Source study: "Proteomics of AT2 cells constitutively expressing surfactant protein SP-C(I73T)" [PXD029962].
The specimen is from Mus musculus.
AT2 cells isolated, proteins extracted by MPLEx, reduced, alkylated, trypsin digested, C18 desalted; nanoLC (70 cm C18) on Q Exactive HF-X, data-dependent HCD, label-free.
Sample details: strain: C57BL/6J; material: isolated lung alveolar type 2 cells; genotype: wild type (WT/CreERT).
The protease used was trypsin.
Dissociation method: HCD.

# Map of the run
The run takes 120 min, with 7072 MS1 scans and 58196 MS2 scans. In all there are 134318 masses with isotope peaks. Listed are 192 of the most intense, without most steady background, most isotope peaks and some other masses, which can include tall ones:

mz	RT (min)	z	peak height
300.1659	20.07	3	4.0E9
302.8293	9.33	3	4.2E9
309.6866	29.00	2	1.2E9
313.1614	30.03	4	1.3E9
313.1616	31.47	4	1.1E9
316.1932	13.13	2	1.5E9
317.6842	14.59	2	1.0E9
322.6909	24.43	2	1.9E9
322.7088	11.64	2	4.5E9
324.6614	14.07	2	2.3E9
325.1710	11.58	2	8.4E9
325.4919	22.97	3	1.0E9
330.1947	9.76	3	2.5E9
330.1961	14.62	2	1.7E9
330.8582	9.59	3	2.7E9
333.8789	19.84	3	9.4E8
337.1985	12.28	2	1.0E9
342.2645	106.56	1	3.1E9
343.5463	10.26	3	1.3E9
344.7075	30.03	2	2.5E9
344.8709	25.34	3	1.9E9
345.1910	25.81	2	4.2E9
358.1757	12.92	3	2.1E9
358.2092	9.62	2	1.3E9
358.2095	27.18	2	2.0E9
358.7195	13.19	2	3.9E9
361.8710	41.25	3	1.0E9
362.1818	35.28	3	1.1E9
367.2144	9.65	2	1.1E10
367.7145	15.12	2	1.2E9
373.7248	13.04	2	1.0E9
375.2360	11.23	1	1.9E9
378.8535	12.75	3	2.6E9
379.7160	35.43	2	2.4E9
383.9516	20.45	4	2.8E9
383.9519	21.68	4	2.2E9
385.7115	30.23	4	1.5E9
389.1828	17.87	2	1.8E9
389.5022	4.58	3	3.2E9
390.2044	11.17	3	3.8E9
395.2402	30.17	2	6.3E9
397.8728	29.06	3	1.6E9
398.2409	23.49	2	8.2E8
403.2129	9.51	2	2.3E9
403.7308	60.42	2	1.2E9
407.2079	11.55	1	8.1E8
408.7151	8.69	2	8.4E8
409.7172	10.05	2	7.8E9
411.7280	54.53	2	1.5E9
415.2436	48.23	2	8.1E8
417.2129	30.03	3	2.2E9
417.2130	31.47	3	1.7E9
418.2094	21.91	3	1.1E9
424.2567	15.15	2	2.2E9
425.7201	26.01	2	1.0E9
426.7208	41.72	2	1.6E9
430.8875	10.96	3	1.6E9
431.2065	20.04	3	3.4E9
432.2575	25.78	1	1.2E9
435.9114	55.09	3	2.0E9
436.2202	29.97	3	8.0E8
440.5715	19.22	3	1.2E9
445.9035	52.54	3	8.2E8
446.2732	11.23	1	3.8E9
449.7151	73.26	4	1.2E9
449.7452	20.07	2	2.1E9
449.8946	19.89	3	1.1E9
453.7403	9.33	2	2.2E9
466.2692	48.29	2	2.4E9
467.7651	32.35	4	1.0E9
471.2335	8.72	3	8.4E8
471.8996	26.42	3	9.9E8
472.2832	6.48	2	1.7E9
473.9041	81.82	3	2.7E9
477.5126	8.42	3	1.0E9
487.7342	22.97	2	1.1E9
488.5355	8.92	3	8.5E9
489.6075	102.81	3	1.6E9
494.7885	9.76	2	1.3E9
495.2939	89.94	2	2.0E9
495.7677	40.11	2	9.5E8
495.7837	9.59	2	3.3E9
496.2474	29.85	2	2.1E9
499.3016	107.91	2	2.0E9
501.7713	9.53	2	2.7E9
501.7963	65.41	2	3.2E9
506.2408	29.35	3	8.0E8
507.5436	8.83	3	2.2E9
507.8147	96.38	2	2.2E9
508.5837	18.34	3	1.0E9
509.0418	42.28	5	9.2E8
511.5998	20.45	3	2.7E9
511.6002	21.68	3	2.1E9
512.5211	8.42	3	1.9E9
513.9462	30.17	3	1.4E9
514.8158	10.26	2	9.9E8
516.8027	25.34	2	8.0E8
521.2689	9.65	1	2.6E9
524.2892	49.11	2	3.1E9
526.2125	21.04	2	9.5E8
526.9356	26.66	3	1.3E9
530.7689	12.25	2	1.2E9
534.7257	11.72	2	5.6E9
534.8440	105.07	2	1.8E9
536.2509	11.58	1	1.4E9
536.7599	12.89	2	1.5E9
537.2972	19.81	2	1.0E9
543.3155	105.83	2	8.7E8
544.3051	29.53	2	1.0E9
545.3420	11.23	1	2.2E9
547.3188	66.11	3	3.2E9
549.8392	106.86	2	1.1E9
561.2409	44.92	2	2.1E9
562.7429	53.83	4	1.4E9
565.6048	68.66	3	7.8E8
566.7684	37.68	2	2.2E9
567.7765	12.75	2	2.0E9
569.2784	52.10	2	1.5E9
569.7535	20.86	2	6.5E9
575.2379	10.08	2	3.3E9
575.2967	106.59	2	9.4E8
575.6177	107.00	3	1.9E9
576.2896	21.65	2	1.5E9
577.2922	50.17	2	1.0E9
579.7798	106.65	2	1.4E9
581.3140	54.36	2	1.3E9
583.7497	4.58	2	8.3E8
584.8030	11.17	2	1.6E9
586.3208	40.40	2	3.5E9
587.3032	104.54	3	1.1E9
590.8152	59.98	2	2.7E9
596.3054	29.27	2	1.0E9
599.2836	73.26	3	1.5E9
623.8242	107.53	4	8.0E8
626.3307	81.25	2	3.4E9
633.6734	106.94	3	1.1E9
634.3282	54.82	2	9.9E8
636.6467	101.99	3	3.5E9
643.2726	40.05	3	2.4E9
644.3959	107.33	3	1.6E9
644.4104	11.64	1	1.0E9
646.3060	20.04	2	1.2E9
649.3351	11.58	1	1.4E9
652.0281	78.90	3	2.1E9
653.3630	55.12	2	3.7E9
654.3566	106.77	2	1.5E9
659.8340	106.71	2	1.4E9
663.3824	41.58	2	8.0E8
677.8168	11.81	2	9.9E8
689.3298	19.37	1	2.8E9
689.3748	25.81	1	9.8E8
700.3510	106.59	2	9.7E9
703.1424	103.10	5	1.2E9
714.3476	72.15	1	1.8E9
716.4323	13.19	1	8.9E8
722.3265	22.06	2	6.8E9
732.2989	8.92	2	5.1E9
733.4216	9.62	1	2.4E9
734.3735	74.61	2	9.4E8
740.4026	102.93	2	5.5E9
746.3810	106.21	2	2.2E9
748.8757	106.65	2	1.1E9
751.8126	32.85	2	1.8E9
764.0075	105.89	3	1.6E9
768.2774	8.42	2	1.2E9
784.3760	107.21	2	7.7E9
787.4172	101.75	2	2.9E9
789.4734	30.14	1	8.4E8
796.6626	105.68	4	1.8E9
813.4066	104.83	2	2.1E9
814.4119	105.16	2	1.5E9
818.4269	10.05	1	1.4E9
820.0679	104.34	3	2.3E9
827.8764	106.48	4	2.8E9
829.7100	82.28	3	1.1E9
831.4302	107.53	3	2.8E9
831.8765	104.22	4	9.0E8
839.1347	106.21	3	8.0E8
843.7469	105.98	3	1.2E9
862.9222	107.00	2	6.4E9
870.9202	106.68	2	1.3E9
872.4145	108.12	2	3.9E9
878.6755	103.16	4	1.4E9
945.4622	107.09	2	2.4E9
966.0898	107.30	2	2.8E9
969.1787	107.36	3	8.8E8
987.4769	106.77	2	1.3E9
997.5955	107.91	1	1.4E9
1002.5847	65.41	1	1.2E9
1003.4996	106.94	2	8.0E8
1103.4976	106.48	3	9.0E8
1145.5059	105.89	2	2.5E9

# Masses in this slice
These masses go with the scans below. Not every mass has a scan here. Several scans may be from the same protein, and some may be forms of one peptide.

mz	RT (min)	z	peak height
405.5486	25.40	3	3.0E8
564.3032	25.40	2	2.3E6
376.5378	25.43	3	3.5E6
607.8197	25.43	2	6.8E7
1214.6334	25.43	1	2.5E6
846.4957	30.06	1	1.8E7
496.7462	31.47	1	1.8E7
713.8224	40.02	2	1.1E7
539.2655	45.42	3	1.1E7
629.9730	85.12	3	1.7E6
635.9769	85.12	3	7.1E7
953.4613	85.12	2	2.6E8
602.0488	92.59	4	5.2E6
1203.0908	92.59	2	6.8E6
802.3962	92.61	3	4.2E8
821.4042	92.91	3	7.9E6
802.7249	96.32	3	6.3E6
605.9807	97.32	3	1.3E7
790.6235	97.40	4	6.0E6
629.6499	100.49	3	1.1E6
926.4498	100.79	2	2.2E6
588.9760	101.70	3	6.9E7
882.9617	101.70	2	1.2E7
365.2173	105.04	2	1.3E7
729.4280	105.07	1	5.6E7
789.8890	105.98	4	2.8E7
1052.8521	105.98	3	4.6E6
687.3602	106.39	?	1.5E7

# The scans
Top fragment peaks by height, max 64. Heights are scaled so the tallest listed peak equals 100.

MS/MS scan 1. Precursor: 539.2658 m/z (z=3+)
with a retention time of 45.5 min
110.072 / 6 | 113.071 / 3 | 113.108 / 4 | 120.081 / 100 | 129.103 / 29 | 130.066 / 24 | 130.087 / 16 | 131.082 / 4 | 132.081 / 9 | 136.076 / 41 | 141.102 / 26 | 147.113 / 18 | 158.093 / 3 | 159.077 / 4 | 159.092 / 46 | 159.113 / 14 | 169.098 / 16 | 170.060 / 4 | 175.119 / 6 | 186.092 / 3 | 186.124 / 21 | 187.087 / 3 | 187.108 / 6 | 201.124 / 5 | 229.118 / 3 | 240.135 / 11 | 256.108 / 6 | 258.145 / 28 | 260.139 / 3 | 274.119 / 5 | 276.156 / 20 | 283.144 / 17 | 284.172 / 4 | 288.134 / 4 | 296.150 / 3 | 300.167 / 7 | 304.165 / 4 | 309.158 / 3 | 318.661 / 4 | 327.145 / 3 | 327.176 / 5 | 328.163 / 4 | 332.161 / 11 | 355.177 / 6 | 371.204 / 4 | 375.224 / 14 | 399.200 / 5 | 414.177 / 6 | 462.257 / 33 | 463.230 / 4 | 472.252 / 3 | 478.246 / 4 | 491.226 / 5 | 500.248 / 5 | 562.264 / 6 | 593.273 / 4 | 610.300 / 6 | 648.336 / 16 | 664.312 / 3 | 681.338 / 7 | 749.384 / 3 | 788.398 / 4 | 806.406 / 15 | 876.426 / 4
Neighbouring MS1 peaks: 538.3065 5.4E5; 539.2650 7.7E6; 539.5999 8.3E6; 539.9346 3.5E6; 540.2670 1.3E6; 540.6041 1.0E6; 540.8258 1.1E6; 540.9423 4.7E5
Assignment: [Carbamidomethyl]-FYKNAEGTWSVEK
Estimated confidence: 0.45
Other candidates: FYK[Carbamidomethyl]NAEGTWSVEK, 0.25
The doubt is over which residue is modified.
Annotation for the first candidate: 120.081 Imm-F | 129.103 y1-H2O | 130.087 y1-NH3 | 131.082 int(GT-CO) | 136.076 Imm-Y | 147.113 y1 | 159.077 int(GT) | 159.092 Imm-W | 159.113 int(SV-CO) | 169.098 int(SV-H2O) | 187.108 int(SV) | 201.124 int(VE-CO) | 229.118 int(VE) | 256.108 int(WS-H2O) | 258.145 y2-H2O | 260.139 int(TW-CO) | 274.119 int(WS) | 276.156 y2 | 288.134 int(TW) | 375.224 y3 | 462.257 y4 | 478.246 b3-H2O | 593.273 b4-NH3 | 610.300 b4 | 648.336 y5 | 664.312 b5-NH3 | 681.338 b5 | 749.384 y6 | 788.398 y7-H2O | 806.406 y7

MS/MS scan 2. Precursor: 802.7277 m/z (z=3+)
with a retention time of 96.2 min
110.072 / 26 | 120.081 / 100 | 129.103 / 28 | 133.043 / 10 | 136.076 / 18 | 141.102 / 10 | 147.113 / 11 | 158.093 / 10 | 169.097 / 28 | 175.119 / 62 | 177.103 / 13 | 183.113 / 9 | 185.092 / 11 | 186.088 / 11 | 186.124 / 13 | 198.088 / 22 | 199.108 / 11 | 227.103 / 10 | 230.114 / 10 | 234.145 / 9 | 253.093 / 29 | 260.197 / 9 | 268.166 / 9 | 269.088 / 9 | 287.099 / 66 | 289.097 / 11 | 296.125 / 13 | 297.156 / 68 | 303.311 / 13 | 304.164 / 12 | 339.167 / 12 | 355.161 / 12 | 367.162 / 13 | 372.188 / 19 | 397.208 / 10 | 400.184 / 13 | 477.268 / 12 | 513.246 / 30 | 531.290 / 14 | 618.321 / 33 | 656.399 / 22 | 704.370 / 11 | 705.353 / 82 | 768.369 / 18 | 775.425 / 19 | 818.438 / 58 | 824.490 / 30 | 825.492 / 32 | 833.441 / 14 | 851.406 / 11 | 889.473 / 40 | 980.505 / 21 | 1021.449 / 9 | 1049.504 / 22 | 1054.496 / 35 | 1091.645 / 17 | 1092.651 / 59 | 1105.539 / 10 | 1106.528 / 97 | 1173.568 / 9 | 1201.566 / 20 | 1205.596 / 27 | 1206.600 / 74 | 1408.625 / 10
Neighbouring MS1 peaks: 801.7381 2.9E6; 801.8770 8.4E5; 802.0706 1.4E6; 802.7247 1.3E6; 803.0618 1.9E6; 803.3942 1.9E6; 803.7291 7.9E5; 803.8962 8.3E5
Assignment: FLHDPSATQGFVGC[Carbamidomethyl]ALSSNIQ[Deamidated]R
Estimated confidence: 0.85
Other candidates: FLHDPSATQGFVGC[Carbamidomethyl]ALSSN[Deamidated]IQR, 0.15
The doubt is over which residue is modified.
Annotation for the first candidate: 110.072 Imm-H | 120.081 Imm-F | 133.043 Imm-C(cam) | 158.093 y1-NH3 | 175.119 y1 | 185.092 int(PS) | 186.088 int(QG) | 230.114 int(TQ) | 253.093 int(HD) | 289.097 int(GC[Carbamidomethyl]A) | 304.164 y2 | 513.246 b4 | 531.290 y4 | 618.321 y5 | 705.353 y6 | 768.369 b7 | 818.438 y7 | 851.406 b16²⁺ | 889.473 y8 | 1049.504 y9 | 1054.496 b10 | 1106.528 y10 | 1173.568 a11 | 1201.566 b11 | 1205.596 y11

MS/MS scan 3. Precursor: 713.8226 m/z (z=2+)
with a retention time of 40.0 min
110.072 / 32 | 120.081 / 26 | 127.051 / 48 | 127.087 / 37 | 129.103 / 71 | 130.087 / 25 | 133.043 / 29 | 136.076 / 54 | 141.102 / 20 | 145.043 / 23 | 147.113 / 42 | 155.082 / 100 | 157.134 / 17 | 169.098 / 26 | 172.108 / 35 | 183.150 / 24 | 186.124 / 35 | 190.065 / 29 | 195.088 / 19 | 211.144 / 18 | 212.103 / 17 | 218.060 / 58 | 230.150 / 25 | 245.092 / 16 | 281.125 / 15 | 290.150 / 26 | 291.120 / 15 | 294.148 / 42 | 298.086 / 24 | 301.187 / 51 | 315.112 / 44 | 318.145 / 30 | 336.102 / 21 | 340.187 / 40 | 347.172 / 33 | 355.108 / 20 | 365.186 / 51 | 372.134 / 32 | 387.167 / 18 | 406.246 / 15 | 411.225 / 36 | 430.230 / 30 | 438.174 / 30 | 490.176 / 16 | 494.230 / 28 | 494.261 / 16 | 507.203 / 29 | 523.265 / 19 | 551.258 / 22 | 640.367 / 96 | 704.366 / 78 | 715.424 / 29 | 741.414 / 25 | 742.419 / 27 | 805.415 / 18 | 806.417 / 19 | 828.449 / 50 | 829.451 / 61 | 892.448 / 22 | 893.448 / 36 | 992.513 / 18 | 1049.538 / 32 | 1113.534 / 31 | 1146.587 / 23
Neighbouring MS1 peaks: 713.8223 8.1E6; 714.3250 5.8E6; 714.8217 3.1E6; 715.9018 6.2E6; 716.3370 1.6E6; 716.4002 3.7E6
Assignment: C[Carbamidomethyl]GPGYSTPLEAM[Oxidation]K
Estimated confidence: 0.99
Annotation: 129.103 y1-H2O | 130.087 y1-NH3 | 133.043 a1 | 136.076 Imm-Y | 147.113 y1 | 190.065 a2 | 212.103 int(GPG) | 218.060 b2 | 230.150 y2-CH4SO | 294.148 y2 | 301.187 y3-CH4SO | 315.112 b3 | 318.145 int(PGY) | 340.187 int(PLE) | 365.186 y3 | 372.134 b4 | 411.225 int(PLEA) | 430.230 y4-CH4SO | 494.230 y4 | 640.367 y6-CH4SO | 704.366 y6 | 741.414 y7-CH4SO | 805.415 y7 | 806.417 y7+i | 828.449 y8-CH4SO | 892.448 y8

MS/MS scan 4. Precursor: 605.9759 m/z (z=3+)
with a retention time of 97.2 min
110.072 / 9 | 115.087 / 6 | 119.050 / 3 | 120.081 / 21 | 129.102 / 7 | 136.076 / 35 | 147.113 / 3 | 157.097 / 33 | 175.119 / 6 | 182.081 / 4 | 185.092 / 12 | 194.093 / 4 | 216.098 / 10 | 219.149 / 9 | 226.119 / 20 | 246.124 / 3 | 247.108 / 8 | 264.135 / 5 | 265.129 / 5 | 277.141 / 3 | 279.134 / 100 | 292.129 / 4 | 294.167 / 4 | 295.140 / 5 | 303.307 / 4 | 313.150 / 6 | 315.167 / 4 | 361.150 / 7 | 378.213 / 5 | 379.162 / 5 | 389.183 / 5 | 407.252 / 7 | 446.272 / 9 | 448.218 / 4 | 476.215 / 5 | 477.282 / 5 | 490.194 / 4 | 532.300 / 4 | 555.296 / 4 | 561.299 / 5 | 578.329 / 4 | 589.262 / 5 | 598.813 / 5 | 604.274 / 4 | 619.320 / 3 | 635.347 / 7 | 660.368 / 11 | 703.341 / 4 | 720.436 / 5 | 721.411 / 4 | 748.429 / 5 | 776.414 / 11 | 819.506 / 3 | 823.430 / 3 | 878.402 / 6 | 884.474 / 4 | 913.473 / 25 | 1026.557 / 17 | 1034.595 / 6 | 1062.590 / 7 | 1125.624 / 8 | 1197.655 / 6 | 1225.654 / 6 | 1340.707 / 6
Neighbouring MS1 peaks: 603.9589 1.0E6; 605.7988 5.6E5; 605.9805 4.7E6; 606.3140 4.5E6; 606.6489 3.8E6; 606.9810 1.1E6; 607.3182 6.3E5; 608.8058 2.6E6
Assignment: SPQYSQVIHRLPMPY
Estimated confidence: 0.90
Annotation: 110.072 Imm-H | 136.076 Imm-Y | 157.097 a2 | 182.081 y1 | 185.092 b2 | 216.098 int(SQ) | 226.119 int(PQ) | 264.135 int(QY-CO) | 279.134 y2 | 292.129 int(QY) | 294.167 int(HR) | 295.140 b3-H2O | 313.150 b3 | 315.167 int(SQV) | 361.150 int(QYS-H2O) | 379.162 int(QYS) | 389.183 int(PQY) | 407.252 int(IHR) | 448.218 a4 | 476.215 b4 | 598.813 b10²⁺ | 604.274 int(PQYSQ) | 703.341 int(PQYSQV) | 776.414 y6 | 913.473 y7 | 1026.557 y8 | 1125.624 y9 | 1340.707 y11

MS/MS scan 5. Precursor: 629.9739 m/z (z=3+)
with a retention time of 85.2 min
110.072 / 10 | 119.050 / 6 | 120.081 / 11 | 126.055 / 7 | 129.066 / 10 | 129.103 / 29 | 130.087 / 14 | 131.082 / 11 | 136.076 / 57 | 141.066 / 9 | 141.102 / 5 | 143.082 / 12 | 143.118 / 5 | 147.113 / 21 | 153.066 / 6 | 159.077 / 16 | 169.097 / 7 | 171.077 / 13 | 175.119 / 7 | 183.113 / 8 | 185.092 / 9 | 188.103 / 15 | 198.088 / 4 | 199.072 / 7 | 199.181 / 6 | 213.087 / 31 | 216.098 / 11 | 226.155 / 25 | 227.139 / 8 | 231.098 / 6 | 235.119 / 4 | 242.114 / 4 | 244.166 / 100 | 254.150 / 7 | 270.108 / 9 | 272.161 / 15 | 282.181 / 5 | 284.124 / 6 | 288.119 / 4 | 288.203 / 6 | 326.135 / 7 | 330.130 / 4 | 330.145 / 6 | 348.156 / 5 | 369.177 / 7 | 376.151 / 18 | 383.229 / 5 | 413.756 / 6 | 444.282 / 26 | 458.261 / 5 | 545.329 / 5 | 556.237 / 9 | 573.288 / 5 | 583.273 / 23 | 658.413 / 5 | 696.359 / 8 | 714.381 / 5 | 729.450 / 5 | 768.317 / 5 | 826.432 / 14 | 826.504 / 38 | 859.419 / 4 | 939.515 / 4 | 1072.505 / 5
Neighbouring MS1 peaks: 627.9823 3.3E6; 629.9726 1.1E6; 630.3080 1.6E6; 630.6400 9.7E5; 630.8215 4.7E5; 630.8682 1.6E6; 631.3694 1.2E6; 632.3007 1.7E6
Assignment: NTGTEAPDYLAT[Dehydrated]VDVDPK
Estimated confidence: 0.35
Annotation: 129.103 y1-H2O | 130.087 y1-NH3 | 136.076 Imm-Y | 147.113 y1 | 188.103 a2 | 198.088 b2-H2O | 199.072 b2-NH3 | 216.098 b2 | 226.155 y2-H2O | 227.139 y2-NH3 | 244.166 y2 | 254.150 int(AT[Dehydrated]V) | 270.108 int(GTE-H2O) | 284.124 int(APD) | 288.119 int(GTE) | 330.130 int(DVD) | 369.177 int(AT[Dehydrated]VD) | 376.151 int(PDY) | 458.261 y4 | 556.237 b6-H2O | 573.288 y5 | 768.317 b8-H2O | 826.432 y8 | 939.515 y9

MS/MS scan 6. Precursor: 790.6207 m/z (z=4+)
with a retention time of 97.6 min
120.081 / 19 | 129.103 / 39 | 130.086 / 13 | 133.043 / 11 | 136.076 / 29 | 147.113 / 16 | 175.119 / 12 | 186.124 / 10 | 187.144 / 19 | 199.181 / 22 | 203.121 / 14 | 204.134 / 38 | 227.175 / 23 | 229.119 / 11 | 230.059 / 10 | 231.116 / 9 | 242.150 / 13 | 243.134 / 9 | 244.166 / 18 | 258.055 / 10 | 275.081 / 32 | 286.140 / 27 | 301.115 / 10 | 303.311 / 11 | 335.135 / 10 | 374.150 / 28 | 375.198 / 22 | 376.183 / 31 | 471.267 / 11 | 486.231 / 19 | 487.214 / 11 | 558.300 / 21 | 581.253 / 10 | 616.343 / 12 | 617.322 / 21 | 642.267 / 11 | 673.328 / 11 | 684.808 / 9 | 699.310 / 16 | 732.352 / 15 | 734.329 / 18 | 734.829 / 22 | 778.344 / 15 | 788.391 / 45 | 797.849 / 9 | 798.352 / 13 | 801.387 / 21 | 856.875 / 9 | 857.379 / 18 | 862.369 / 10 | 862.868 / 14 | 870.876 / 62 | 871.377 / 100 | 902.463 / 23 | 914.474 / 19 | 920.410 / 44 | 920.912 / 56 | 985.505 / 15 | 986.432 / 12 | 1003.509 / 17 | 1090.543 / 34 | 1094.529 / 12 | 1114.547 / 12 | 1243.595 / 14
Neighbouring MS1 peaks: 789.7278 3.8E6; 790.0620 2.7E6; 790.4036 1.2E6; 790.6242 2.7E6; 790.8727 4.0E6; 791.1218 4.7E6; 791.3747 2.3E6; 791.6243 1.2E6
Assignment: C[Carbamidomethyl]NVSSLHTSHC[Carbamidomethyl]LASGEVMVSTLGDLQGN[Deamidated]GK
Estimated confidence: 0.95
Annotation: 129.103 y1-H2O | 130.086 y1-NH3 | 133.043 a1 | 147.113 y1 | 186.124 y2-H2O | 204.134 y2 | 258.055 b2-NH3 | 275.081 b2 | 286.140 int(GEV) | 301.115 int(QGN[Deamidated]) | 374.150 b3 | 376.183 y4 | 487.214 y5-NH3 | 617.322 y6 | 642.267 b11²⁺ | 732.352 y7 | 734.329 b13²⁺ | 734.829 b13²⁺+i | 798.352 b7 | 862.369 b16-NH3²⁺ | 862.868 b16-NH3²⁺+i | 870.876 b16²⁺ | 871.377 b16²⁺+i | 902.463 y9 | 920.410 b17²⁺ | 920.912 b17²⁺+i | 986.432 b9 | 1003.509 y10 | 1090.543 y11

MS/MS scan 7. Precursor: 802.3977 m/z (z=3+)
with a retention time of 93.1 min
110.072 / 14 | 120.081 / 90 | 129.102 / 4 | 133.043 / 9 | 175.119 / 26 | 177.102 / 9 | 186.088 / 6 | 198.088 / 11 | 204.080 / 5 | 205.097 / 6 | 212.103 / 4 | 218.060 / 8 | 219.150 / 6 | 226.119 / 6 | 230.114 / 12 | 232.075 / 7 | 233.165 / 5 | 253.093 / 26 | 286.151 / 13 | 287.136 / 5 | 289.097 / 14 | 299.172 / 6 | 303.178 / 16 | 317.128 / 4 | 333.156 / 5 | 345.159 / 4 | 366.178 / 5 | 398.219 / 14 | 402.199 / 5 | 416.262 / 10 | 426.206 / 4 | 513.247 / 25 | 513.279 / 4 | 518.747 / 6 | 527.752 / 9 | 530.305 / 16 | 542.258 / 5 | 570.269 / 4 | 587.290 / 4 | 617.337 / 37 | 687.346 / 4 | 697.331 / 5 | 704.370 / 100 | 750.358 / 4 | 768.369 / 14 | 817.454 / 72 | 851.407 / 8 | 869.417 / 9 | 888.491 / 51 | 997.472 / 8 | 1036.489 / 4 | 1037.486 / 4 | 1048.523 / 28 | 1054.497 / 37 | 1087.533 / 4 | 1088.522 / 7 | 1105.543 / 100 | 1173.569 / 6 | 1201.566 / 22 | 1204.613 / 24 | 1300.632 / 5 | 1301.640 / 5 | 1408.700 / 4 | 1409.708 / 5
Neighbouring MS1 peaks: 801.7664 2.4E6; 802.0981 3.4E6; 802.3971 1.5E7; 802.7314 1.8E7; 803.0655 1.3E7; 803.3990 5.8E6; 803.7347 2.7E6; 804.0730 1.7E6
Against scan 2, this peptide measures about 0.99 Da lighter. The peaks in common include scan 2's b4, b7, b10, b11, b16²⁺ and y1. Moved by the same mass: that scan's y2 to 303.178, y4 to 530.305, y5 to 617.337, y6 to 704.370, y7 to 817.454.
Assignment: FLHDPSATQGFVGC[Carbamidomethyl]ALSSNIQR
Estimated confidence: 0.99
Annotation: 110.072 Imm-H | 120.081 Imm-F | 133.043 Imm-C(cam) | 175.119 y1 | 177.102 int(GF-CO) | 186.088 int(QG) | 204.080 int(C[Carbamidomethyl]A-CO) | 205.097 int(GF) | 212.103 int(TQ-H2O) | 218.060 int(GC[Carbamidomethyl]) | 230.114 int(TQ) | 232.075 int(C[Carbamidomethyl]A) | 233.165 a2 | 253.093 int(HD) | 286.151 y2-NH3 | 287.136 int(TQG) | 289.097 int(GC[Carbamidomethyl]A) | 303.178 y2 | 317.128 int(VGC[Carbamidomethyl]) | 333.156 int(QGF) | 345.159 int(C[Carbamidomethyl]AL) | 366.178 int(LHD) | 398.219 b3 | 402.199 int(LSSN) | 416.262 y3 | 426.206 b8-H2O²⁺ | 513.247 b4 | 513.279 y4-NH3 | 518.747 b10-H2O²⁺ | 527.752 b10²⁺ | 530.305 y4 | 542.258 int(PSATQG) | 617.337 y5 | 687.346 y6-NH3 | 697.331 b6 | 704.370 y6 | 750.358 b7-H2O | 768.369 b7 | 817.454 y7 | 851.407 b16²⁺ | 869.417 b8 | 888.491 y8 | 997.472 b9 | 1036.489 b10-H2O | 1037.486 b10-H2O+i | 1048.523 y9 | 1054.497 b10 | 1087.533 y10-H2O | 1088.522 y10-NH3 | 1105.543 y10 | 1173.569 a11 | 1201.566 b11 | 1204.613 y11 | 1300.632 b12 | 1301.640 b12+i | 1408.700 y13 | 1409.708 y13+i

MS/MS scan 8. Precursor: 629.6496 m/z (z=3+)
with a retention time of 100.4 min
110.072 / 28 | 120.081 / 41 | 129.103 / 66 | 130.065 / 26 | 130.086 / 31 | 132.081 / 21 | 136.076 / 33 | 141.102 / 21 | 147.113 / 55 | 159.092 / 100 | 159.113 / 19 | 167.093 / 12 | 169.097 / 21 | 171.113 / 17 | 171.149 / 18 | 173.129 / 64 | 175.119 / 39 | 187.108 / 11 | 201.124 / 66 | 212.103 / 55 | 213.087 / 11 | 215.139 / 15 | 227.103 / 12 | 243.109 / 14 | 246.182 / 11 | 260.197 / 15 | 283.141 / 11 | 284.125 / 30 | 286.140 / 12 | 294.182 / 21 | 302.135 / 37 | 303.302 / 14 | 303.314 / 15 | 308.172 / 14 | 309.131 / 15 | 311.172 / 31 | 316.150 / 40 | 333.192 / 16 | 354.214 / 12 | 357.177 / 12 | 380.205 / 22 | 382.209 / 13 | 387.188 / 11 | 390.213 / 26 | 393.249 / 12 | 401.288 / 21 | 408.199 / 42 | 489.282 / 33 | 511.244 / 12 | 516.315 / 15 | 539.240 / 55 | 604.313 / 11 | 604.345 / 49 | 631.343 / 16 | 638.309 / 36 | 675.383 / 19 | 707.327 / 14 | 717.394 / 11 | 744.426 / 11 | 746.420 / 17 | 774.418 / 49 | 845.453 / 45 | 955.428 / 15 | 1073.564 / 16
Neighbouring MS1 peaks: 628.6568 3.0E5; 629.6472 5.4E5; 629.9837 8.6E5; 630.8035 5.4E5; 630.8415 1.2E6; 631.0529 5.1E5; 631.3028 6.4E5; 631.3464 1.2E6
Assignment: [Carbamidomethyl]-HNVMVSTEWAAPNVFK
Estimated confidence: 0.60
Other candidates: H[Carbamidomethyl]NVMVSTEWAAPNVFK, 0.15
The doubt is over which residue is modified.
Annotation for the first candidate: 110.072 Imm-H | 120.081 Imm-F | 129.103 y1-H2O | 130.086 y1-NH3 | 147.113 y1 | 159.092 Imm-W | 167.093 a1 | 283.141 int(APN) | 294.182 y2 | 309.131 b2 | 311.172 int(PNV) | 380.205 a3 | 382.209 int(APNV) | 393.249 y3 | 408.199 b3 | 489.282 y4-H2O | 511.244 a4 | 539.240 b4 | 604.345 y5 | 638.309 b5 | 675.383 y6 | 707.327 b6-H2O | 746.420 y7 | 955.428 b8

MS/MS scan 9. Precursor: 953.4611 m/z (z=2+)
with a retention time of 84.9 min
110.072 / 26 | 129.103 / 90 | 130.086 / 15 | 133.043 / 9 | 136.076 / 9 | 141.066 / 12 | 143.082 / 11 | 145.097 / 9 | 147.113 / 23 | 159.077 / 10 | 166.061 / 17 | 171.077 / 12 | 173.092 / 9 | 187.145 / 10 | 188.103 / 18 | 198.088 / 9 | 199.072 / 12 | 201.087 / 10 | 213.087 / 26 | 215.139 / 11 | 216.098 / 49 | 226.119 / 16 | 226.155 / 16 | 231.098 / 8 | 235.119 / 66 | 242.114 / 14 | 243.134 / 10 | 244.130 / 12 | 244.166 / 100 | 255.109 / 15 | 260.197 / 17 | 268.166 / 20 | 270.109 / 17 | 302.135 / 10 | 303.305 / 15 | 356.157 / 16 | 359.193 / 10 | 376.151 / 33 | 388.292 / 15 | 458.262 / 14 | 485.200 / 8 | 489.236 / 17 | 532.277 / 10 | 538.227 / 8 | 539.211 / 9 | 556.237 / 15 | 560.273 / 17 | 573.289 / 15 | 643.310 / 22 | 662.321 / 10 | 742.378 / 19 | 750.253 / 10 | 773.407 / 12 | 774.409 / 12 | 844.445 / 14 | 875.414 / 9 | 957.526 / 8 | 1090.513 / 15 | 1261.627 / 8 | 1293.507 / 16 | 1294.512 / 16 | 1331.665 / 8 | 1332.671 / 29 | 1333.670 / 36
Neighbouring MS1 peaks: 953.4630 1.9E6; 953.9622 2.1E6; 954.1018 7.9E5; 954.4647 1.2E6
Assignment: NTGTEAPDYLATVDVDPK
Estimated confidence: 0.99
Annotation: 129.103 y1-H2O | 130.086 y1-NH3 | 136.076 Imm-Y | 147.113 y1 | 188.103 a2 | 198.088 b2-H2O | 199.072 b2-NH3 | 216.098 b2 | 226.155 y2-H2O | 244.166 y2 | 255.109 b3-H2O | 302.135 int(TEA) | 356.157 b4-H2O | 359.193 y3 | 376.151 int(PDY) | 458.262 y4 | 485.200 b5-H2O | 489.236 int(PDYL) | 556.237 b6-H2O | 560.273 int(PDYLA) | 573.289 y5 | 773.407 y7 | 844.445 y8 | 957.526 y9 | 1332.671 y12 | 1333.670 y12+i

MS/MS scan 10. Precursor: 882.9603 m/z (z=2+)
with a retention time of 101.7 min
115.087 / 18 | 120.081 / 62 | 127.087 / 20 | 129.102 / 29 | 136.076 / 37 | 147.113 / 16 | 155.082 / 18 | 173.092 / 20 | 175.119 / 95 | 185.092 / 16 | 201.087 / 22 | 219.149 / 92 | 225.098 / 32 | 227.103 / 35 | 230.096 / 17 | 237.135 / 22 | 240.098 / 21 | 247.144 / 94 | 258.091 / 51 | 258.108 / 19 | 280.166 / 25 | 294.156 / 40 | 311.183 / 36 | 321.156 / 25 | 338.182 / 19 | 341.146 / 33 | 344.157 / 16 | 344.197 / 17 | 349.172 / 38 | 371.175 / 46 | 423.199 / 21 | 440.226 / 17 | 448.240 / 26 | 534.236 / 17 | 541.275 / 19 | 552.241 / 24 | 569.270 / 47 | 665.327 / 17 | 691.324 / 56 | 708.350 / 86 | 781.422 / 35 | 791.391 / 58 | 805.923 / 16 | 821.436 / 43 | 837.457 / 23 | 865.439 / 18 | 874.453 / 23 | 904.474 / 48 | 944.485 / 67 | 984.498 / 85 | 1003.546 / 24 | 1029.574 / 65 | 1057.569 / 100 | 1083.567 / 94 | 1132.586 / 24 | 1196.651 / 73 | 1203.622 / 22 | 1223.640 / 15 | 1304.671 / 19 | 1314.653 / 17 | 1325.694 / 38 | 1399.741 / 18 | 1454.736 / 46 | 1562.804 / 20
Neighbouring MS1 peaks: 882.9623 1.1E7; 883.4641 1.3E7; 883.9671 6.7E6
Assignment: GPREEIVYLPC[Carbamidomethyl]IYR
Estimated confidence: 0.99
Annotation: 127.087 a2 | 136.076 Imm-Y | 155.082 b2 | 175.119 y1 | 230.096 int(PC[Carbamidomethyl]-CO) | 258.091 int(PC[Carbamidomethyl]) | 294.156 b3-NH3 | 311.183 b3 | 321.156 y2-NH3 | 338.182 y2 | 371.175 int(LPC[Carbamidomethyl]) | 423.199 b4-NH3 | 440.226 b4 | 534.236 int(YLPC[Carbamidomethyl]) | 541.275 a5 | 552.241 b5-NH3 | 569.270 b5 | 665.327 b6-NH3 | 691.324 y5-NH3 | 708.350 y5 | 781.422 b7 | 805.923 y12²⁺ | 821.436 y6 | 874.453 precursor-NH3²⁺ | 944.485 b8 | 984.498 y7 | 1029.574 a9 | 1057.569 b9 | 1083.567 y8 | 1196.651 y9 | 1314.653 b11 | 1325.694 y10 | 1454.736 y11

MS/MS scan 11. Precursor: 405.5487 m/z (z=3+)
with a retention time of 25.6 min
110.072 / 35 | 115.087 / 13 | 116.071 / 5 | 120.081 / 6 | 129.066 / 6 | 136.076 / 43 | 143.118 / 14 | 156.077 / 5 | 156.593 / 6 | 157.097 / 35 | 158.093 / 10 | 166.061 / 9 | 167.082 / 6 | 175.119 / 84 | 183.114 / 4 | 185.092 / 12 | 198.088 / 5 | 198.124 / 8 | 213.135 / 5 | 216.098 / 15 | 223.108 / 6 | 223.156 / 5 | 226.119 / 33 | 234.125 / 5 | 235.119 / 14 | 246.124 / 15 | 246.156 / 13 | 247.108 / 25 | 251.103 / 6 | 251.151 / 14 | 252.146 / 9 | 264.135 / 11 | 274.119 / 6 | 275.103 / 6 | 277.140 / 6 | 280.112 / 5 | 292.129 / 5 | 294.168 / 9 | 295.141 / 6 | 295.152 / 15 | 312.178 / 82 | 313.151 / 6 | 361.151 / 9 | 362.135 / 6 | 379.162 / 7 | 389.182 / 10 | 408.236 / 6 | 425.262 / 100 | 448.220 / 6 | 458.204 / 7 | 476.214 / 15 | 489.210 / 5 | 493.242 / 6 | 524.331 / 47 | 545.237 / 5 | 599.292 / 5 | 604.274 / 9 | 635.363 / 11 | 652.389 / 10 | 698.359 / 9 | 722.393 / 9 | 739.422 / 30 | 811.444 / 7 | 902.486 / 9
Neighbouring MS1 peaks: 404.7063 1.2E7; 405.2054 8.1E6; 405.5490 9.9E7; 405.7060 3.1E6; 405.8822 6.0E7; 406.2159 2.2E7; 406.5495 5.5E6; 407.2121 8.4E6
Against scan 4, this peptide measures about 601.28 Da lighter. Recurring here: scan 4's b2, b3 and b4. Shifted by that mass: that scan's y9 to 524.331 (y4 here), y11 to 739.422 (y6 here).
Assignment: SPQYSQVIHR
Estimated confidence: 0.99
Annotation: 110.072 Imm-H | 136.076 Imm-Y | 156.593 y2²⁺ | 157.097 a2 | 158.093 y1-NH3 | 167.082 b2-H2O | 175.119 y1 | 185.092 b2 | 198.088 int(SQ-H2O) | 198.124 int(PQ-CO) | 213.135 y3²⁺ | 216.098 int(SQ) | 223.108 int(YS-CO) | 223.156 int(IH-CO) | 226.119 int(PQ) | 251.103 int(YS) | 251.151 int(IH) | 264.135 int(QY-CO) | 292.129 int(QY) | 294.168 y2-H2O | 295.141 b3-H2O | 295.152 y2-NH3 | 312.178 y2 | 313.151 b3 | 361.151 int(QYS-H2O) | 379.162 int(QYS) | 389.182 int(PQY) | 408.236 y3-NH3 | 425.262 y3 | 448.220 a4 | 458.204 b4-H2O | 476.214 b4 | 524.331 y4 | 545.237 b5-H2O | 604.274 int(PQYSQ) | 635.363 y5-NH3 | 652.389 y5 | 722.393 y6-NH3 | 739.422 y6 | 902.486 y7

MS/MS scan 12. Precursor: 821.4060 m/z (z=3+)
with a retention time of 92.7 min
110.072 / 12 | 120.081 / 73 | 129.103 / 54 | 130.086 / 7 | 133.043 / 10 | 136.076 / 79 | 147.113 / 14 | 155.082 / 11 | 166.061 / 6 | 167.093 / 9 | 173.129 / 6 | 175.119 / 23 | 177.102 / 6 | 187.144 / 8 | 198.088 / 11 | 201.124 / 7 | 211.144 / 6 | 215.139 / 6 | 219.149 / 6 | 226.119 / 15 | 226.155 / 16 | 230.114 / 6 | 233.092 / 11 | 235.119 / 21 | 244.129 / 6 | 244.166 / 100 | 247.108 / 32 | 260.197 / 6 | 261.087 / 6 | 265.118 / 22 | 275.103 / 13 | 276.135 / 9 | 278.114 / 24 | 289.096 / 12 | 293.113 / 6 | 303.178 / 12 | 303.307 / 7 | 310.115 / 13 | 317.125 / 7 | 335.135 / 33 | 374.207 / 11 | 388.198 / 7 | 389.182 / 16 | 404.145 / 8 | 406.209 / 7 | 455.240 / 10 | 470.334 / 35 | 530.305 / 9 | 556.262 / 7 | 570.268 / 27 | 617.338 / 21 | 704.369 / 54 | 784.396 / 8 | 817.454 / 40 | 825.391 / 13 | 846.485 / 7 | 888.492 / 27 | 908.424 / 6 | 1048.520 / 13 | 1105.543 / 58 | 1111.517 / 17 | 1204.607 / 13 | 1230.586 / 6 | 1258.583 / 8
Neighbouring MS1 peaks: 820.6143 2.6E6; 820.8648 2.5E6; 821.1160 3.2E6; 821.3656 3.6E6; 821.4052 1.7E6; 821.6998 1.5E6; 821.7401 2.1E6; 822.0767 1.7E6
Assignment: FLH[Carbamidomethyl]DPSATQGFVGC[Carbamidomethyl]ALSSNIQR
Estimated confidence: 0.50
Other candidates: [Carbamidomethyl]-FLHDPSATQGFVGC[Carbamidomethyl]ALSSNIQR, 0.25
The doubt is over which residue is modified.
Annotation for the first candidate: 110.072 Imm-H | 120.081 Imm-F | 133.043 Imm-C(cam) | 175.119 y1 | 289.096 int(GC[Carbamidomethyl]A) | 303.178 y2 | 455.240 b3 | 530.305 y4 | 556.262 b10²⁺ | 570.268 b4 | 617.338 y5 | 704.369 y6 | 817.454 y7 | 825.391 b7 | 888.492 y8 | 908.424 b8-H2O | 1048.520 y9 | 1105.543 y10 | 1111.517 b10 | 1204.607 y11 | 1230.586 a11 | 1258.583 b11

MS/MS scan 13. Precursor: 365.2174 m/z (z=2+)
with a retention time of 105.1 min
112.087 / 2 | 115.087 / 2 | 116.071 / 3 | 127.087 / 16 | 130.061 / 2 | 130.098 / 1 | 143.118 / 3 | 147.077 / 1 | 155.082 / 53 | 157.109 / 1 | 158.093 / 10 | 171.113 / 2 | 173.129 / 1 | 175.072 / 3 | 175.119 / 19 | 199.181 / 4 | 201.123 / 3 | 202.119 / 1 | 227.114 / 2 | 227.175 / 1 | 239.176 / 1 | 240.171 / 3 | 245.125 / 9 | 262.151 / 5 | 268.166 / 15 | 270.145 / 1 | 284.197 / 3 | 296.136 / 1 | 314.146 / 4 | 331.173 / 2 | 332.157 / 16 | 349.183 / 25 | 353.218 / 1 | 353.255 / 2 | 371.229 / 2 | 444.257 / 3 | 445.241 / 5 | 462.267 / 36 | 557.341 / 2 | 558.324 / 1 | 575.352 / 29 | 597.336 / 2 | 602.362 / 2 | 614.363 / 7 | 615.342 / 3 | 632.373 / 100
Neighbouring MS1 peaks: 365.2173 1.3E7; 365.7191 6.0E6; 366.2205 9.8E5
Assignment: PGLISSR
Estimated confidence: 0.99
Annotation: 112.087 Imm-R-NH3 | 127.087 a2 | 143.118 int(GL-CO) | 147.077 int(SS-CO) | 155.082 b2 | 157.109 y1-H2O | 158.093 y1-NH3 | 171.113 int(GL) | 173.129 int(IS-CO) | 175.072 int(SS) | 175.119 y1 | 199.181 int(LI-CO) | 201.123 int(IS) | 227.175 int(LI) | 240.171 a3 | 245.125 y2-NH3 | 262.151 y2 | 268.166 b3 | 284.197 int(GLI) | 331.173 y3-H2O | 332.157 y3-NH3 | 349.183 y3 | 371.229 int(GLIS) | 444.257 y4-H2O | 445.241 y4-NH3 | 462.267 y4 | 557.341 y5-H2O | 558.324 y5-NH3 | 575.352 y5 | 614.363 y6-H2O | 615.342 y6-NH3 | 632.373 y6

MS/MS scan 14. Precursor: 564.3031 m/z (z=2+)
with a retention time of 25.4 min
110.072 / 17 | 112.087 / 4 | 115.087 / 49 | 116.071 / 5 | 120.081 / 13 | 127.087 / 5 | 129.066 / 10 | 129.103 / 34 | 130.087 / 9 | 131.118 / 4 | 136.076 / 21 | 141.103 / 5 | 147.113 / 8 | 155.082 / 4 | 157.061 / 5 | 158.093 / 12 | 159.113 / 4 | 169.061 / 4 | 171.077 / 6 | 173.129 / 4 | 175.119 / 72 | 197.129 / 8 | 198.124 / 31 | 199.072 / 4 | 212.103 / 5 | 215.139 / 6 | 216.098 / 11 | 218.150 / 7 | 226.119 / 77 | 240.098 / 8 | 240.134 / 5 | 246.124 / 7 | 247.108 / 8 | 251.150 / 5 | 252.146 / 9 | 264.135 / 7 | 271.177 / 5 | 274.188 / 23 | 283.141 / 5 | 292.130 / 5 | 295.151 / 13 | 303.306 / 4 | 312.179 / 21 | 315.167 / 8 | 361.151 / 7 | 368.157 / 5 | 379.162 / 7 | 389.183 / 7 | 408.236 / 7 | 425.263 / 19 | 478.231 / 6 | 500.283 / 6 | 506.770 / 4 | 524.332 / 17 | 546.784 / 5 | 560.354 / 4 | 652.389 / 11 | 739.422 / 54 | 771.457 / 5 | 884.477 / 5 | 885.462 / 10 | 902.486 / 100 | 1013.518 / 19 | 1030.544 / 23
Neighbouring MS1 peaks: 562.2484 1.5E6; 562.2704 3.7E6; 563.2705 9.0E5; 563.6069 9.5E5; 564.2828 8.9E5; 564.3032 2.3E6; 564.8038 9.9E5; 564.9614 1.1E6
Against scan 11, the neutral mass is about 87.03 Da lighter. The two peak together, so the shorter may have broken off the longer in the ion source. Shared peaks include that scan's y1, y2, y3, y4, y5, y6 and y7. Shifted by that mass: that scan's b3 to 226.119 (b2 here), b4 to 389.183 (b3 here).
Assignment: PQYSQVIHR
Estimated confidence: 0.99
Annotation: 110.072 Imm-H | 112.087 Imm-R-NH3 | 136.076 Imm-Y | 158.093 y1-NH3 | 175.119 y1 | 198.124 a2 | 216.098 int(SQ) | 226.119 b2 | 251.150 int(IH) | 264.135 int(QY-CO) | 292.130 int(QY) | 295.151 y2-NH3 | 312.179 y2 | 315.167 int(SQV) | 361.151 int(QYS-H2O) | 379.162 int(QYS) | 389.183 b3 | 408.236 y3-NH3 | 425.263 y3 | 478.231 int(YSQV) | 506.770 y8-H2O²⁺ | 524.332 y4 | 652.389 y5 | 739.422 y6 | 884.477 y7-H2O | 885.462 y7-NH3 | 902.486 y7 | 1013.518 y8-NH3 | 1030.544 y8

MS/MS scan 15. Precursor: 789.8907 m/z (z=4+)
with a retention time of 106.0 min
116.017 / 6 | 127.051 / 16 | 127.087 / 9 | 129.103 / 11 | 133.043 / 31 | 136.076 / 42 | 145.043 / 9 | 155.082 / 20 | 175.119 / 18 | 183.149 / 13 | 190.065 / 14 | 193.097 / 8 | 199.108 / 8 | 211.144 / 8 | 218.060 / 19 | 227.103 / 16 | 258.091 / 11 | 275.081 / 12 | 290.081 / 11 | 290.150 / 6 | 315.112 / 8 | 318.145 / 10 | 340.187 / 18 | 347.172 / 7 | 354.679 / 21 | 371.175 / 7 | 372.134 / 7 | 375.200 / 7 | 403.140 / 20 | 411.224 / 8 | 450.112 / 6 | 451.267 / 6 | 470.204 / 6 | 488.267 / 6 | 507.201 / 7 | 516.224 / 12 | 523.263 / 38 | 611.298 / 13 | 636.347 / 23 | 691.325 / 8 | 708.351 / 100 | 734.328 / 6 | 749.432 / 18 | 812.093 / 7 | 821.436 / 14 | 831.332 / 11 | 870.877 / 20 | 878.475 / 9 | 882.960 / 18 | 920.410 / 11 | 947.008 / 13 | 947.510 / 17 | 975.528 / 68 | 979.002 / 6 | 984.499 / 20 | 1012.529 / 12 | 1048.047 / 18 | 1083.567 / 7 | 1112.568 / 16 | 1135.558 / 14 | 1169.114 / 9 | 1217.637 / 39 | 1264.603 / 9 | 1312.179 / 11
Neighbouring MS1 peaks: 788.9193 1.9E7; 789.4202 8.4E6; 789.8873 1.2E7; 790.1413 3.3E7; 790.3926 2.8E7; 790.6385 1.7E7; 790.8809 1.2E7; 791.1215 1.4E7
Compared with scan 10, the neutral mass is about 1391.63 Da heavier. Recurring here: scan 10's y1, y5, y6, y7 and y8.
Assignment: C[Carbamidomethyl]GPGYSTPLEAMKGPREEIVYLPC[Carbamidomethyl]IYR
Estimated confidence: 0.99
Annotation: 127.087 int(GP-CO) | 133.043 a1 | 136.076 Imm-Y | 155.082 int(GP) | 175.119 y1 | 183.149 int(PL-CO) | 190.065 a2 | 199.108 int(TP) | 211.144 int(PL) | 218.060 b2 | 258.091 int(PC[Carbamidomethyl]) | 315.112 b3 | 318.145 int(PGY) | 340.187 int(PLE) | 354.679 y5²⁺ | 371.175 int(LPC[Carbamidomethyl]) | 372.134 b4 | 411.224 y6²⁺ | 451.267 y3 | 611.298 y4 | 691.325 y5-NH3 | 708.351 y5 | 812.093 y20³⁺ | 821.436 y6 | 882.960 y14²⁺ | 947.008 y15²⁺ | 947.510 y15²⁺+i | 984.499 y7 | 1012.529 y16²⁺ | 1048.047 y17²⁺ | 1083.567 y8 | 1112.568 y18²⁺ | 1169.114 y19²⁺ | 1217.637 y20²⁺
Further peaks fit a co-eluting peptide: C[Carbamidomethyl]NQIADELC[Carbamidomethyl]EC[Carbamidomethyl]PELLGSGFR (3+), giving 275.081 b2 | 403.140 b3 | 516.224 b4 | 523.263 y5 | 636.347 y6 | 749.432 y7 | 831.332 b7 | 878.475 y8 | 975.528 y9 | 1135.558 y10 | 1264.603 y11

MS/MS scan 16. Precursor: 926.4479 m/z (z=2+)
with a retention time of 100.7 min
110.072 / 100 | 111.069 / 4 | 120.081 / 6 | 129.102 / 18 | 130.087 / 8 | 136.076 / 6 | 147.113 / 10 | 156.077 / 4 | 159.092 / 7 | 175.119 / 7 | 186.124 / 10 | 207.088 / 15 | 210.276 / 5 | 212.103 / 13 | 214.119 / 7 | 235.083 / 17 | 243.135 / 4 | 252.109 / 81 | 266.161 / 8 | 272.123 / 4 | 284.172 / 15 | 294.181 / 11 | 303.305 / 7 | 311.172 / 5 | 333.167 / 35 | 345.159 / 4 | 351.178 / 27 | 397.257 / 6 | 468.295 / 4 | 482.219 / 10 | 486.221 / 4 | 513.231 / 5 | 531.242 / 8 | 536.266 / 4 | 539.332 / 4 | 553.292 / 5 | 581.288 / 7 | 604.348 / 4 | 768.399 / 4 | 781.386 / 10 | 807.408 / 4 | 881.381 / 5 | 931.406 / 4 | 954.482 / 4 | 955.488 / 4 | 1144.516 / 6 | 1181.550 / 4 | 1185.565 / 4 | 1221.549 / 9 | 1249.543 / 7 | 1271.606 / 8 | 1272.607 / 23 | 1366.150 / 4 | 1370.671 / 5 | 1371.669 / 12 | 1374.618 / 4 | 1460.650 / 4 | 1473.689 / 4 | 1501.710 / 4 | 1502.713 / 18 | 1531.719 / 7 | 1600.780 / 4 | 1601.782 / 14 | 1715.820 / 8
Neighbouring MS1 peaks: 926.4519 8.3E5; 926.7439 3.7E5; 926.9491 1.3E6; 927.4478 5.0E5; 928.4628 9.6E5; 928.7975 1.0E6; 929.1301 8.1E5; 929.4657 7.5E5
Assignment: unidentified

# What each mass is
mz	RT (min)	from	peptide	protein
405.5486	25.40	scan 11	SPQYSQVIHR	Selenbp1 (or a close relative)
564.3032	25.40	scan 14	PQYSQVIHR	Selenbp1 (or a close relative)
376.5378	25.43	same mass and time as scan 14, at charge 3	PQYSQVIHR	Selenbp1 (or a close relative)
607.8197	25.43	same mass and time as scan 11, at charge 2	SPQYSQVIHR	Selenbp1 (or a close relative)
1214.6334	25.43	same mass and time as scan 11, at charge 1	SPQYSQVIHR	Selenbp1 (or a close relative)
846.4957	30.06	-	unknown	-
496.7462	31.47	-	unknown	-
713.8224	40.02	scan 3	C[Carbamidomethyl]GPGYSTPLEAM[Oxidation]K	Selenbp1
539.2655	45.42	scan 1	[Carbamidomethyl]-FYKNAEGTWSVEK (only a guess)	Selenbp1, if the peptide is right
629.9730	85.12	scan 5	NTGTEAPDYLAT[Dehydrated]VDVDPK (only a guess)	Selenbp1 (or a close relative), if the peptide is right
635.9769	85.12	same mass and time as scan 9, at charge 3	NTGTEAPDYLATVDVDPK	Selenbp1 (or a close relative)
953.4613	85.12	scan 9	NTGTEAPDYLATVDVDPK	Selenbp1 (or a close relative)
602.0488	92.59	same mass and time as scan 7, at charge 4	FLHDPSATQGFVGC[Carbamidomethyl]ALSSNIQR	Selenbp1 (or a close relative)
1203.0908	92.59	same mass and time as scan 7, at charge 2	FLHDPSATQGFVGC[Carbamidomethyl]ALSSNIQR	Selenbp1 (or a close relative)
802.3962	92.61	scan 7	FLHDPSATQGFVGC[Carbamidomethyl]ALSSNIQR	Selenbp1 (or a close relative)
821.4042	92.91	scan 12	FLH[Carbamidomethyl]DPSATQGFVGC[Carbamidomethyl]ALSSNIQR (only a guess)	Selenbp1 (or a close relative), if the peptide is right
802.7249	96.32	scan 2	FLHDPSATQGFVGC[Carbamidomethyl]ALSSNIQ[Deamidated]R (site uncertain)	Selenbp1 (or a close relative)
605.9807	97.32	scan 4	SPQYSQVIHRLPMPY	Selenbp1 (or a close relative)
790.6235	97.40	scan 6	C[Carbamidomethyl]NVSSLHTSHC[Carbamidomethyl]LASGEVMVSTLGDLQGN[Deamidated]GK	Selenbp1
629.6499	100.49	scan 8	[Carbamidomethyl]-HNVMVSTEWAAPNVFK (uncertain)	Selenbp1 (or a close relative), if the peptide is right
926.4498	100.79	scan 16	unknown	-
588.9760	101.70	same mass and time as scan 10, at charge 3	GPREEIVYLPC[Carbamidomethyl]IYR	Selenbp1 (or a close relative)
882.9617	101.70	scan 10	GPREEIVYLPC[Carbamidomethyl]IYR	Selenbp1 (or a close relative)
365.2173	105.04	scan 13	PGLISSR	Selenbp1 (or a close relative)
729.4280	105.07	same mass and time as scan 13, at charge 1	PGLISSR	Selenbp1 (or a close relative)
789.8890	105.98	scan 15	C[Carbamidomethyl]GPGYSTPLEAMKGPREEIVYLPC[Carbamidomethyl]IYR	Selenbp1
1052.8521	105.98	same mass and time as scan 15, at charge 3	C[Carbamidomethyl]GPGYSTPLEAMKGPREEIVYLPC[Carbamidomethyl]IYR	Selenbp1
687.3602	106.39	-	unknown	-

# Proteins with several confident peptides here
- Scans 2, 3, 4, 6, 7, 9, 10, 11, 13, 14 and 15: 10 peptides of Methanethiol oxidase (Selenbp1, P17563). These scans cover residues 8-67, 97-103, 131-160 and 255-276 of its 472 residues. 7 of the peptides could also come from a close relative. Scans 1, 5, 8 and 12 may belong here too.